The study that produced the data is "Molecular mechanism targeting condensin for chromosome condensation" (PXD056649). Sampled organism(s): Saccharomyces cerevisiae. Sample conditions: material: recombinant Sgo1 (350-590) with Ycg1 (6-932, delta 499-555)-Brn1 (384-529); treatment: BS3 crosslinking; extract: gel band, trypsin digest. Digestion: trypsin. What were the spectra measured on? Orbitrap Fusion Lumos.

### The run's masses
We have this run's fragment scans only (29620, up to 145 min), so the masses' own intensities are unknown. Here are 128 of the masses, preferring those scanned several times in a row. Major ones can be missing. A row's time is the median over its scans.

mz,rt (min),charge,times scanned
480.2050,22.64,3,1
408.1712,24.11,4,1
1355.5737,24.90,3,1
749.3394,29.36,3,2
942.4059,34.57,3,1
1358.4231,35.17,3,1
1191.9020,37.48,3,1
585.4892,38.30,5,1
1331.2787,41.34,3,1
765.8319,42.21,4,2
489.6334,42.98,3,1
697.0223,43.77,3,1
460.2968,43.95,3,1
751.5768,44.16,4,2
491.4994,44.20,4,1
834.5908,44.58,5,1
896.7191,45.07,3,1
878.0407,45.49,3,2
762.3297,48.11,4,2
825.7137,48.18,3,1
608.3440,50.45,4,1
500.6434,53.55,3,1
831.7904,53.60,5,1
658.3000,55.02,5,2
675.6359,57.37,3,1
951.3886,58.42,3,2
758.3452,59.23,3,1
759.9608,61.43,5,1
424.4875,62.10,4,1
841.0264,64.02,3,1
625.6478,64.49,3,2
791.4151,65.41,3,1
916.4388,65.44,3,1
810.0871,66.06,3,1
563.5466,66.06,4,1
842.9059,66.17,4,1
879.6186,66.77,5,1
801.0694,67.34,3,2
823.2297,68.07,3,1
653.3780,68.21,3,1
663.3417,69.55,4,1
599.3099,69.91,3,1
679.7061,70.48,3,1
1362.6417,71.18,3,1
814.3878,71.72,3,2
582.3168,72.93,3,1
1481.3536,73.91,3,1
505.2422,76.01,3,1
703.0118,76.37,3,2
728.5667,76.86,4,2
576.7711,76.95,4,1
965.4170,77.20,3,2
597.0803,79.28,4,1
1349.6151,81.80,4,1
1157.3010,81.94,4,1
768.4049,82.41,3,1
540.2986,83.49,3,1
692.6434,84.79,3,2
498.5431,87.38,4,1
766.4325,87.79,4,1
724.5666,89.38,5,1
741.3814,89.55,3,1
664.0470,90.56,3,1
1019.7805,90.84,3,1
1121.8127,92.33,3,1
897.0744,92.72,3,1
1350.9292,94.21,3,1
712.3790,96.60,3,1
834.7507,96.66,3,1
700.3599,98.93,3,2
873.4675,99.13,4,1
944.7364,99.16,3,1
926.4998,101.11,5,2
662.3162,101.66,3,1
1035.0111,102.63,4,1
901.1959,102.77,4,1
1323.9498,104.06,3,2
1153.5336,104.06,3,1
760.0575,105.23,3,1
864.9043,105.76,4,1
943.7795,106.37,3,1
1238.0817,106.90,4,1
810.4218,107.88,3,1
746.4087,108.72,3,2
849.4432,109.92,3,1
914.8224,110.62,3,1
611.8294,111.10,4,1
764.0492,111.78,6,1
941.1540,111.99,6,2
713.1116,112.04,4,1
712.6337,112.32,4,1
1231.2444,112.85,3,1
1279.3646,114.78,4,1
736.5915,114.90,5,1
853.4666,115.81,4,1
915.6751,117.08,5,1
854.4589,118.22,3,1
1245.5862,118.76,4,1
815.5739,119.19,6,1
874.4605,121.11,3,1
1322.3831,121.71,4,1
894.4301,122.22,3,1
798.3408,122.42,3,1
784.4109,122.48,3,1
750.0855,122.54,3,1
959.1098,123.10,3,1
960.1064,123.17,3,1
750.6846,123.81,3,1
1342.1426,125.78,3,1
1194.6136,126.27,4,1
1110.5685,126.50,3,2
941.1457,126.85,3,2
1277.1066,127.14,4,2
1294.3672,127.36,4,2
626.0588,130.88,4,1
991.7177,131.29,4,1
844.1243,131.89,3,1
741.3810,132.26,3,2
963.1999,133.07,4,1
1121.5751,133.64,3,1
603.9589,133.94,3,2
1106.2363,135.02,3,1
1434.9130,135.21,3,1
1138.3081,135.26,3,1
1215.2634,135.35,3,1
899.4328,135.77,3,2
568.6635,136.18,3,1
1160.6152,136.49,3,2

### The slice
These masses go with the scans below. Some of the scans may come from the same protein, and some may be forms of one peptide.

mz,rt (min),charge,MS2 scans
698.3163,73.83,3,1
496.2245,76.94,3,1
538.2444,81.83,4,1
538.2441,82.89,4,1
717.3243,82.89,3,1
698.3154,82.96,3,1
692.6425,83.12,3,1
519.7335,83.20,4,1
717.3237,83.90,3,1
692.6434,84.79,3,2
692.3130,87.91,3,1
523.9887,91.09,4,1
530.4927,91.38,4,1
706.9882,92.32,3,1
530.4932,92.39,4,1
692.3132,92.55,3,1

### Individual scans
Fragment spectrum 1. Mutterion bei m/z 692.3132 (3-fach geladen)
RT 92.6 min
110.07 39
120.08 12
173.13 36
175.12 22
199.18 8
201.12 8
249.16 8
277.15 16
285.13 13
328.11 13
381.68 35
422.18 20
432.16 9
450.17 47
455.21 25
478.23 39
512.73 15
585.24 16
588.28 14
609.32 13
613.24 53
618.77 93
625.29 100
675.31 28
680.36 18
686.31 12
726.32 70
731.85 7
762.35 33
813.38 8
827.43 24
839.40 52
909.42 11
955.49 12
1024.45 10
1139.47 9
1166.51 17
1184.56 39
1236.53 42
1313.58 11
Putative IDs:
- NDT(-18.01)HYLLPDDFHFSTDR | medium, 70%
- ND(-18.01)THYLLPDDFHFSTDR | very low, 15%
- other | very low, 15%
Ion assignments, taking the likeliest candidate:
110.07 imm(H)
120.08 imm(F)
175.12 y1
249.16 internal-YL-CO
277.15 internal-YL
285.13 internal-FH
328.11 internal-PDD
381.68 y6++
422.18 a4
432.16 b4-H2O
450.17 b4
455.21 y7++
478.23 y4
512.73 y8++
585.24 a5
588.28 y14+++
613.24 b5
618.77 y10++
625.29 y5
675.31 y11++
686.31 p-H2O+++
726.32 b6
731.85 y12++
762.35 y6
813.38 y13++
839.40 b7
909.42 y7
1024.45 y8
1139.47 y9
1166.51 b10
1236.53 y10
1313.58 b11

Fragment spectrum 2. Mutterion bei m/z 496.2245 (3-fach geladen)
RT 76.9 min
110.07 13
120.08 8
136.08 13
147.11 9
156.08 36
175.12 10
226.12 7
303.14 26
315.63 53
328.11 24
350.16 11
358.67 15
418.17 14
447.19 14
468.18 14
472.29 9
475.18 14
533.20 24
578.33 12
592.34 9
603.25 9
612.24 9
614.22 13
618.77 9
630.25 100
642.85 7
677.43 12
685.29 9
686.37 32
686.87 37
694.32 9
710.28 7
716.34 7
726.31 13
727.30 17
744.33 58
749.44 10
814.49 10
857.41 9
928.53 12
Putative IDs:
- NDTHYLLPDDFH | high, 99%
Ion assignments:
110.07 imm(H)
120.08 imm(F)
136.08 imm(Y)
156.08 y1
303.14 y2
315.63 y5++
328.11 internal-PDD
418.17 y3
468.18 b4
475.18 internal-PDDF
533.20 y4
612.24 y5-H2O
614.22 b5-NH3
630.25 y5
716.34 a6
727.30 b6-NH3
744.33 b6
857.41 b7

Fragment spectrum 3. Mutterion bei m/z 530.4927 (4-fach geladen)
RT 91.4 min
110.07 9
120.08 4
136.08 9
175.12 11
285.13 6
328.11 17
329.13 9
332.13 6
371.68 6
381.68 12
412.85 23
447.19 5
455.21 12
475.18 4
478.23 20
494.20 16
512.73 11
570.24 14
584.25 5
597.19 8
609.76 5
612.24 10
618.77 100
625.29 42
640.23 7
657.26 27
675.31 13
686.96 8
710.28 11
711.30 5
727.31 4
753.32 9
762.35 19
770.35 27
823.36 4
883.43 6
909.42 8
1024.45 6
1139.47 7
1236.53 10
Putative IDs:
- (+26.02)-NDTHYLLPDDFHFSTDR | medium, 75%
- other | very low, 25%
Ion assignments:
110.07 imm(H)
120.08 imm(F)
136.08 imm(Y)
175.12 y1
285.13 internal-FH
328.11 internal-PDD
329.13 b5++
381.68 y6++
412.85 y10+++
455.21 y7++
475.18 internal-PDDF
478.23 y4
494.20 b4
512.73 y8++
570.24 y9++
609.76 y10-H2O++
612.24 internal-PDDFH
618.77 y10++
625.29 y5
640.23 b5-NH3
657.26 b5
675.31 y11++
753.32 b6-NH3
762.35 y6
770.35 b6
883.43 b7
909.42 y7
1024.45 y8
1139.47 y9
1236.53 y10

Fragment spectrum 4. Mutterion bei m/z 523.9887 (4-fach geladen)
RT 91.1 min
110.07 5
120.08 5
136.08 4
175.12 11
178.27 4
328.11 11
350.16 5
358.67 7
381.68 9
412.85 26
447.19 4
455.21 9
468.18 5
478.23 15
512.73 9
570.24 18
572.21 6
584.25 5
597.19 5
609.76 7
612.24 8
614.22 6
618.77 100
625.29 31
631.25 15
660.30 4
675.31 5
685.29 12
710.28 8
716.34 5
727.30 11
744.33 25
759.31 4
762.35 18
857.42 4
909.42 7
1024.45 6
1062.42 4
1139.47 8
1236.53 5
Against scan 2, the neutral mass is about 606.27 Da heavier. The peaks in common include scan 2's b4, b6 and b7. Shifted by that mass: that scan's y1 to 762.35 (y6 here), y2 to 909.42 (y7 here), y3 to 1024.45 (y8 here), y4 to 1139.47 (y9 here), y5 to 1236.53 (y10 here).
Putative IDs:
- NDTHYLLPDDFHFSTDR | high, 99%
Ion assignments:
110.07 imm(H)
120.08 imm(F)
136.08 imm(Y)
175.12 y1
328.11 internal-PDD
381.68 y6++
412.85 y10+++
455.21 y7++
468.18 b4
478.23 y4
512.73 y8++
570.24 y9++
584.25 b10-NH3++
609.76 y10-H2O++
612.24 internal-PDDFH
614.22 b5-NH3
618.77 y10++
625.29 y5
631.25 b5
660.30 y16+++
675.31 y11++
716.34 a6
727.30 b6-NH3
744.33 b6
759.31 internal-PDDFHF
762.35 y6
857.42 b7
909.42 y7
1024.45 y8
1139.47 y9
1236.53 y10

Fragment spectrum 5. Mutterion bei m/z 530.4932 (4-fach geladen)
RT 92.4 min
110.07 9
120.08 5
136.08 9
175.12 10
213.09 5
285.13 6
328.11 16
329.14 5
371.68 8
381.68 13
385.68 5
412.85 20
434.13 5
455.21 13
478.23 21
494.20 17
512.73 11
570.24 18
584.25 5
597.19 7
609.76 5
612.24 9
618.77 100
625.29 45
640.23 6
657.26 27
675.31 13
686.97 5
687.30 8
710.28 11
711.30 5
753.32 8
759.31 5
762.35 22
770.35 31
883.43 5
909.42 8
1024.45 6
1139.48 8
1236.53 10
Against scan 4, the neutral mass is about 26.02 Da heavier. The peaks in common include that scan's y8, y8++, y9, y9++, y10, y10++, y10+++ and y11++. Shifted by that mass: that scan's b4 to 494.20, b5 to 657.26, b6 to 770.35, b7 to 883.43.
Putative IDs:
- (+26.02)-NDTHYLLPDDFHFSTDR | medium, 75%
- other | very low, 25%
Ion assignments:
110.07 imm(H)
120.08 imm(F)
136.08 imm(Y)
175.12 y1
213.09 internal-PD
285.13 internal-FH
328.11 internal-PDD
329.14 b5++
381.68 y6++
385.68 b6++
412.85 y10+++
455.21 y7++
478.23 y4
494.20 b4
512.73 y8++
570.24 y9++
609.76 y10-H2O++
612.24 internal-PDDFH
618.77 y10++
625.29 y5
640.23 b5-NH3
657.26 b5
675.31 y11++
753.32 b6-NH3
759.31 internal-PDDFHF
762.35 y6
770.35 b6
883.43 b7
909.42 y7
1024.45 y8
1139.48 y9
1236.53 y10

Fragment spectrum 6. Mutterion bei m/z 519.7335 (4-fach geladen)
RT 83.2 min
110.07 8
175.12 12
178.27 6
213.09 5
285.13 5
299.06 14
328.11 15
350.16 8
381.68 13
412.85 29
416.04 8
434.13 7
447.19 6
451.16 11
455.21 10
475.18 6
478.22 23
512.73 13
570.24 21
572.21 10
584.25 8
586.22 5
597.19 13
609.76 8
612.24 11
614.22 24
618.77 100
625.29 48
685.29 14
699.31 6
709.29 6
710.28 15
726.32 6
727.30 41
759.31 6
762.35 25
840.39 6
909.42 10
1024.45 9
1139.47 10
Relative to scan 4, the neutral mass is about 17.02 Da lighter. The peaks in common include scan 4's y7, y7++, y8, y8++, y9, y9++, y10++ and y10+++. Shifted by that mass: scan 4's b4 to 451.16, b5 to 614.22, b6 to 727.30, b7 to 840.39.
Putative IDs:
- N(-17.03)DTHYLLPDDFHFSTDR | medium, 70%
- other | very low, 30%
Ion assignments:
110.07 imm(H)
175.12 y1
213.09 internal-PD
285.13 internal-FH
328.11 internal-PDD
381.68 y6++
412.85 y10+++
434.13 b4-NH3
451.16 b4
455.21 y7++
475.18 internal-PDDF
478.22 y4
512.73 y8++
570.24 y9++
584.25 b10++
586.22 a5
597.19 b5-NH3
609.76 y10-H2O++
612.24 internal-PDDFH
614.22 b5
618.77 y10++
625.29 y5
699.31 a6
709.29 b6-H2O
710.28 b6-NH3
726.32 b12++
727.30 b6
759.31 internal-PDDFHF
762.35 y6
840.39 b7
909.42 y7
1024.45 y8
1139.47 y9

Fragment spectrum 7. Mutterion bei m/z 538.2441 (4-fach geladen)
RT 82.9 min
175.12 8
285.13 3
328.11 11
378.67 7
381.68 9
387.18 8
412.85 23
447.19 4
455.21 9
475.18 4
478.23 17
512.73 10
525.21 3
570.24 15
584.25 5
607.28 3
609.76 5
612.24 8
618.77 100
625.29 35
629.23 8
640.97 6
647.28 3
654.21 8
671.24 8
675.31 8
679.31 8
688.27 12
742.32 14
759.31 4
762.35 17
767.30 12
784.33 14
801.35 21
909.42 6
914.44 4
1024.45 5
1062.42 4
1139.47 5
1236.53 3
Relative to scan 4, this peptide measures about 57.02 Da heavier. Recurring here: that scan's y8, y8++, y9, y9++, y10, y10++, y10+++ and y11++. Moved by the same mass, divided by the ion's charge: scan 4's b4 to 525.21, b5 to 688.27, b6 to 801.35, b7 to 914.44, y16+++ to 679.31.
Putative IDs:
- NDTH(+57.02)YLLPDDFHFSTDR | low, 55%
- ND(+57.02)THYLLPDDFHFSTDR | very low, 15%
- other | very low, 30%
Ion assignments, taking the likeliest candidate:
175.12 y1
285.13 internal-FH
328.11 internal-PDD
381.68 y6++
412.85 y10+++
455.21 y7++
475.18 internal-PDDF
478.23 y4
512.73 y8++
525.21 b4
570.24 y9++
607.28 y14+++
609.76 y10-H2O++
612.24 internal-PDDFH
618.77 y10++
625.29 y5
640.97 y15+++
671.24 b5-NH3
675.31 y11++
679.31 y16+++
688.27 b5
759.31 internal-PDDFHF
762.35 y6
784.33 b6-NH3
801.35 b6
909.42 y7
914.44 b7
1024.45 y8
1139.47 y9
1236.53 y10

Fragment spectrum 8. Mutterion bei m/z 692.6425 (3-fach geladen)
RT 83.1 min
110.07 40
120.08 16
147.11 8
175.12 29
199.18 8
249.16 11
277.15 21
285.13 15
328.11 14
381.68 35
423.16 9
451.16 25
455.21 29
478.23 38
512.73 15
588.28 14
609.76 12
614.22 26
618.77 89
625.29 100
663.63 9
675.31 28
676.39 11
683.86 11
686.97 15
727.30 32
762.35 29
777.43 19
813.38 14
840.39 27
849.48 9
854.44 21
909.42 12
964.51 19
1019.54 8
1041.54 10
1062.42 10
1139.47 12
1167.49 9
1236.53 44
Against scan 4, this peptide measures about 17.02 Da lighter. The peaks in common include scan 4's y6++, y7, y7++, y8++, y9, y10, y10++ and y11++. Shifted by that mass: scan 4's b4 to 451.16, b5 to 614.22, b6 to 727.30, b7 to 840.39.
Putative IDs:
- N(-17.03)DTHYLLPDDFHFSTDR | medium, 70%
- other | very low, 30%
Ion assignments:
110.07 imm(H)
120.08 imm(F)
175.12 y1
249.16 internal-YL-CO
277.15 internal-YL
285.13 internal-FH
328.11 internal-PDD
381.68 y6++
423.16 a4
451.16 b4
455.21 y7++
478.23 y4
512.73 y8++
588.28 y14+++
609.76 y10-H2O++
614.22 b5
618.77 y10++
625.29 y5
675.31 y11++
686.97 p-NH3+++
727.30 b6
762.35 y6
813.38 y13++
840.39 b7
909.42 y7
1139.47 y9
1167.49 b10
1236.53 y10

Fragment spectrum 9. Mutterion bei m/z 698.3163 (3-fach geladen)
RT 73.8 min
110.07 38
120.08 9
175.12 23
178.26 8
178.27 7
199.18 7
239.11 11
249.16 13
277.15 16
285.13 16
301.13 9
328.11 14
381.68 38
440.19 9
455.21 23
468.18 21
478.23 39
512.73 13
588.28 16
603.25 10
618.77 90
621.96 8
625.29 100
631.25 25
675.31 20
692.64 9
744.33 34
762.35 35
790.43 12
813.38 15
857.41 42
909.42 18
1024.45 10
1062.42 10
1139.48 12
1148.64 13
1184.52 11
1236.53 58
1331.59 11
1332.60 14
The same neutral mass as scan 4, in a different charge state, but 17 min earlier. Recurring here: that scan's y7, y7++, y8, y8++, y9, y10, y10++ and y11++.
Putative IDs:
- NDTHYLLPDDFHFSTDR | high, 99%
Ion assignments:
110.07 imm(H)
120.08 imm(F)
175.12 y1
239.11 internal-TH
249.16 internal-YL-CO
277.15 internal-YL
285.13 internal-FH
301.13 internal-HY
328.11 internal-PDD
381.68 y6++
440.19 a4
455.21 y7++
468.18 b4
478.23 y4
512.73 y8++
588.28 y14+++
603.25 a5
618.77 y10++
621.96 y15+++
625.29 y5
631.25 b5
675.31 y11++
692.64 p-NH3+++
744.33 b6
762.35 y6
813.38 y13++
857.41 b7
909.42 y7
1024.45 y8
1139.48 y9
1184.52 b10
1236.53 y10
1331.59 b11
1332.60 b11 iso1

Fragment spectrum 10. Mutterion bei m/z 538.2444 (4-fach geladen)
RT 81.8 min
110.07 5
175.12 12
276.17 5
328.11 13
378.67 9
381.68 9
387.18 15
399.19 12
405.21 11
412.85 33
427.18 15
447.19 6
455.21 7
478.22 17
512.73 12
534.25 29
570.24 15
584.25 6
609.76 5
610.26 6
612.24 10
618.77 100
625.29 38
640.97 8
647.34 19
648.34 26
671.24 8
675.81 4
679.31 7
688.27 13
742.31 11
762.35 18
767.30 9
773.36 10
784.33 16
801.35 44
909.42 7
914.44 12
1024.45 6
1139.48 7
Compared with scan 9, this peptide measures about 57.02 Da heavier. The peaks in common include that scan's y6, y6++, y7, y7++, y8, y8++, y9 and y10++. Shifted by that mass, divided by the ion's charge: that scan's b5 to 688.27, b6 to 801.35, b7 to 914.44, y15+++ to 640.97.
Putative IDs:
- NDTH(+57.02)YLLPDDFHFSTDR | low, 55%
- ND(+57.02)THYLLPDDFHFSTDR | very low, 15%
- other | very low, 30%
Ion assignments, taking the likeliest candidate:
110.07 imm(H)
175.12 y1
328.11 internal-PDD
381.68 y6++
412.85 y10+++
455.21 y7++
478.22 y4
512.73 y8++
570.24 y9++
609.76 y10-H2O++
610.26 y10-H2O++ iso1
612.24 internal-PDDFH
618.77 y10++
625.29 y5
640.97 y15+++
671.24 b5-NH3
679.31 y16+++
688.27 b5
762.35 y6
773.36 a6
784.33 b6-NH3
801.35 b6
909.42 y7
914.44 b7
1024.45 y8
1139.48 y9

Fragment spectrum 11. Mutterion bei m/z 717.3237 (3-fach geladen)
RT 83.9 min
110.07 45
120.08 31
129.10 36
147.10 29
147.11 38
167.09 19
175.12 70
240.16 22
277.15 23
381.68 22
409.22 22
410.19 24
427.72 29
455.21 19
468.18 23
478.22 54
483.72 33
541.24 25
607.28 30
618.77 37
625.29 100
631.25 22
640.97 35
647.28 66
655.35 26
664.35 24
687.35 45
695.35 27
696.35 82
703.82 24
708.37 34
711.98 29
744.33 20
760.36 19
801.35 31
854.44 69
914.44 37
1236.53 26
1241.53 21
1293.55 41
Relative to scan 9, this peptide measures about 57.02 Da heavier. Shared peaks include scan 9's b4, b5, b6, y1, y4 and y5. Moved by the same mass, divided by the ion's charge: scan 9's y6++ to 410.19, y7++ to 483.72, y8++ to 541.24, y10 to 1293.55, y10++ to 647.28.
Putative IDs:
- NDTHYLLPDDFH(+57.02)FSTDR | low, 50%
- NDTHYLLPDD(+57.02)FHFSTDR | very low, 20%
- other | very low, 30%
Ion assignments, taking the likeliest candidate:
110.07 imm(H)
120.08 imm(F)
175.12 y1
277.15 internal-YL
410.19 y6++
468.18 b4
478.22 y4
483.72 y7++
541.24 y8++
607.28 y5-H2O
625.29 y5
631.25 b5
640.97 y15+++
647.28 y10++
703.82 y11++
744.33 b6
760.36 y12++
1293.55 y10

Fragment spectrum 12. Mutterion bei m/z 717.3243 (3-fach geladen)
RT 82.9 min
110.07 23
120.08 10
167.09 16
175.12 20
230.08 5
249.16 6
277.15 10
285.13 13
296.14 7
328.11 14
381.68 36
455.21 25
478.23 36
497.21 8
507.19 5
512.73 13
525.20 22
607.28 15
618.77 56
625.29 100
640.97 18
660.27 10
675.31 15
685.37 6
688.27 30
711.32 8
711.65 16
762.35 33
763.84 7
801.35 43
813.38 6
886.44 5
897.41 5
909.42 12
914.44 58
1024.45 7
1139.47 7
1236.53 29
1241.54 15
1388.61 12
Relative to scan 9, this peptide measures about 57.02 Da heavier. The peaks in common include scan 9's y7++, y8, y8++, y9, y10, y10++, y11++ and y13++. Moved by the same mass: scan 9's b4 to 525.20, b5 to 688.27, b6 to 801.35, b7 to 914.44, b10 to 1241.54.
Putative IDs:
- NDTH(+57.02)YLLPDDFHFSTDR | medium, 70%
- other | very low, 30%
Ion assignments:
110.07 imm(H)
120.08 imm(F)
175.12 y1
230.08 b2
249.16 internal-YL-CO
277.15 internal-YL
285.13 internal-FH
296.14 internal-TH(+57.02)
328.11 internal-PDD
381.68 y6++
455.21 y7++
478.23 y4
497.21 a4
507.19 b4-H2O
512.73 y8++
525.20 b4
607.28 y5-H2O
618.77 y10++
625.29 y5
640.97 y15+++
660.27 a5
675.31 y11++
688.27 b5
711.32 p-H2O+++
711.65 p-NH3+++
762.35 y6
801.35 b6
813.38 y13++
886.44 a7
897.41 b7-NH3
909.42 y7
914.44 b7
1024.45 y8
1139.47 y9
1236.53 y10
1241.54 b10
1388.61 b11

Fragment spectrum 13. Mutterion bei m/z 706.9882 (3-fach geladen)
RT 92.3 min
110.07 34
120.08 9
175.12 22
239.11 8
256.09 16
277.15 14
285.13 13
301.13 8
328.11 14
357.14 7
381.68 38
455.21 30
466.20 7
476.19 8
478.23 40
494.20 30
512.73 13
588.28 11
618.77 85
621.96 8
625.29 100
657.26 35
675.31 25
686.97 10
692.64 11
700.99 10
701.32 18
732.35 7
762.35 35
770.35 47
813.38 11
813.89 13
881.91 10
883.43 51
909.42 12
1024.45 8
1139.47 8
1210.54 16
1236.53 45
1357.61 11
Against scan 9, this peptide measures about 26.02 Da heavier. Shared peaks include scan 9's y8++, y9, y10, y10++, y11++, y13++, y14+++ and y15+++. Moved by the same mass: that scan's b4 to 494.20, b5 to 657.26, b6 to 770.35, b7 to 883.43, b10 to 1210.54.
Putative IDs:
- (+26.02)-NDTHYLLPDDFHFSTDR | fairly high, 90%
Ion assignments:
110.07 imm(H)
120.08 imm(F)
175.12 y1
239.11 internal-TH
256.09 b2
277.15 internal-YL
285.13 internal-FH
301.13 internal-HY
328.11 internal-PDD
357.14 b3
381.68 y6++
455.21 y7++
466.20 a4
476.19 b4-H2O
478.23 y4
494.20 b4
512.73 y8++
588.28 y14+++
618.77 y10++
621.96 y15+++
625.29 y5
657.26 b5
675.31 y11++
700.99 p-H2O+++
701.32 p-NH3+++
762.35 y6
770.35 b6
813.38 y13++
813.89 y13++ iso1
881.91 y14++
883.43 b7
909.42 y7
1024.45 y8
1139.47 y9
1210.54 b10
1236.53 y10
1357.61 b11

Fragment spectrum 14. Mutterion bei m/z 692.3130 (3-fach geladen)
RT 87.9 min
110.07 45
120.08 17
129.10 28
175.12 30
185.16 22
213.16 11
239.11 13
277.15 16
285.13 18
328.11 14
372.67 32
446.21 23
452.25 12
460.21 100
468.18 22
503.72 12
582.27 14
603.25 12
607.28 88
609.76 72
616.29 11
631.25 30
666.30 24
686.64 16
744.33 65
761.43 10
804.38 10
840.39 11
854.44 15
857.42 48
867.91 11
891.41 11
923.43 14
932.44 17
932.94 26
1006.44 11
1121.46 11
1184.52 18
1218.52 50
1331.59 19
Putative IDs:
- NDTHYLLPDDFHFST(-18.01)DR | low, 50%
- NDTHYLLPDDFHFS(-18.01)TDR | very low, 30%
- NDTHYLLPDDFHFSTD(-18.01)R | very low, 10%
Ion assignments, taking the likeliest candidate:
110.07 imm(H)
120.08 imm(F)
175.12 y1
239.11 internal-TH
277.15 internal-YL
285.13 internal-FH
328.11 internal-PDD
446.21 y7++
460.21 y4
468.18 b4
503.72 y8++
582.27 y14+++
603.25 a5
607.28 y5
609.76 y10++
631.25 b5
666.30 b11++
686.64 p-NH3+++
744.33 b6
804.38 y13++
840.39 b7-NH3
857.42 b7
891.41 y7
923.43 y15++
1006.44 y8
1121.46 y9
1184.52 b10
1218.52 y10
1331.59 b11

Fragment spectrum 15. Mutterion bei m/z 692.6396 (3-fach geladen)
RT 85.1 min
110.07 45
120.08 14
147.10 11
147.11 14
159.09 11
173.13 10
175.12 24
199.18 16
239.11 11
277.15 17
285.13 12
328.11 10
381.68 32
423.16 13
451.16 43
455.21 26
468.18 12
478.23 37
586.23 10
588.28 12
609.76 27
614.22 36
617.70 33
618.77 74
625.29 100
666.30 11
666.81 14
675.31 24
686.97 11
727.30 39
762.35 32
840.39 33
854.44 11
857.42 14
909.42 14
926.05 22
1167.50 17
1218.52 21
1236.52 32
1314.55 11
Against scan 4, this peptide measures about 17.03 Da lighter. Shared peaks include that scan's y5, y6, y6++, y7, y7++, y10, y10++ and y11++. Shifted by that mass: that scan's b4 to 451.16, b5 to 614.22, b6 to 727.30, b7 to 840.39.
Putative IDs:
- N(-17.03)DTHYLLPDDFHFSTDR | medium, 70%
- other | very low, 30%
Ion assignments:
110.07 imm(H)
120.08 imm(F)
175.12 y1
239.11 internal-TH
277.15 internal-YL
285.13 internal-FH
328.11 internal-PDD
381.68 y6++
423.16 a4
451.16 b4
455.21 y7++
478.23 y4
586.23 a5
588.28 y14+++
609.76 y10-H2O++
614.22 b5
618.77 y10++
625.29 y5
666.30 y11-H2O++
666.81 y11-H2O++ iso1
675.31 y11++
727.30 b6
762.35 y6
840.39 b7
909.42 y7
1167.50 b10
1218.52 y10-H2O
1236.52 y10
1314.55 b11

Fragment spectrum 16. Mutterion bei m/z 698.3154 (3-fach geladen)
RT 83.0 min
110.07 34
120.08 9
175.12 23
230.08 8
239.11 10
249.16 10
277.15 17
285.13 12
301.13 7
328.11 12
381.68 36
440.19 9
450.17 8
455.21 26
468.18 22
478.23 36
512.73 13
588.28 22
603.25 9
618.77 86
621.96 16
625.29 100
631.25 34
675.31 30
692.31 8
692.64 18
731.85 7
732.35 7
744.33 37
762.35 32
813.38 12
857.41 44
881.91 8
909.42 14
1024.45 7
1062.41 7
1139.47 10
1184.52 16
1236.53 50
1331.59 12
The same neutral mass as scan 4, in a different charge state, but 8 min earlier. The peaks in common include that scan's y7, y7++, y8, y8++, y9, y10, y10++ and y11++.
Putative IDs:
- NDTHYLLPDDFHFSTDR | high, 99%
Ion assignments:
110.07 imm(H)
120.08 imm(F)
175.12 y1
230.08 b2
239.11 internal-TH
249.16 internal-YL-CO
277.15 internal-YL
285.13 internal-FH
301.13 internal-HY
328.11 internal-PDD
381.68 y6++
440.19 a4
450.17 b4-H2O
455.21 y7++
468.18 b4
478.23 y4
512.73 y8++
588.28 y14+++
603.25 a5
618.77 y10++
621.96 y15+++
625.29 y5
631.25 b5
675.31 y11++
692.31 p-H2O+++
692.64 p-NH3+++
731.85 y12++
732.35 y12++ iso1
744.33 b6
762.35 y6
813.38 y13++
857.41 b7
881.91 y14++
909.42 y7
1024.45 y8
1139.47 y9
1184.52 b10
1236.53 y10
1331.59 b11

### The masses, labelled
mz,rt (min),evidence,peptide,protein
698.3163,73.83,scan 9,NDTHYLLPDDFHFSTDR,BRN1
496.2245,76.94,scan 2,NDTHYLLPDDFH,BRN1
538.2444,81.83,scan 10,NDTH(+57.02)YLLPDDFHFSTDR (uncertain),"BRN1, if the peptide is right"
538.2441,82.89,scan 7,NDTH(+57.02)YLLPDDFHFSTDR (uncertain),"BRN1, if the peptide is right"
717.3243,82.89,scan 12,NDTH(+57.02)YLLPDDFHFSTDR (uncertain),"BRN1, if the peptide is right"
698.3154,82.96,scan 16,NDTHYLLPDDFHFSTDR,BRN1
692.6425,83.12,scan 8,N(-17.03)DTHYLLPDDFHFSTDR (uncertain),"BRN1, if the peptide is right"
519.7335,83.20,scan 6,N(-17.03)DTHYLLPDDFHFSTDR (uncertain),"BRN1, if the peptide is right"
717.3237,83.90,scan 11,NDTHYLLPDDFH(+57.02)FSTDR (uncertain),"BRN1, if the peptide is right"
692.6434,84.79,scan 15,N(-17.03)DTHYLLPDDFHFSTDR (uncertain),"BRN1, if the peptide is right"
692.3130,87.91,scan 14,NDTHYLLPDDFHFST(-18.01)DR (site uncertain),BRN1
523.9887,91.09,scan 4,NDTHYLLPDDFHFSTDR,BRN1
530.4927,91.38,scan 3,(+26.02)-NDTHYLLPDDFHFSTDR (uncertain),"BRN1, if the peptide is right"
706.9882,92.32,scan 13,(+26.02)-NDTHYLLPDDFHFSTDR,BRN1
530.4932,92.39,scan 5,(+26.02)-NDTHYLLPDDFHFSTDR (uncertain),"BRN1, if the peptide is right"
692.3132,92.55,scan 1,NDT(-18.01)HYLLPDDFHFSTDR (site uncertain),BRN1

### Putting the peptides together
- Scans 1, 2, 4, 9, 13, 14 and 16: 2 peptides of Condensin complex subunit 2 (BRN1, P38170). These scans cover residues 492-508 of its 754 residues. Scans 3, 5, 6, 7, 8, 10, 11, 12 and 15 may belong here too.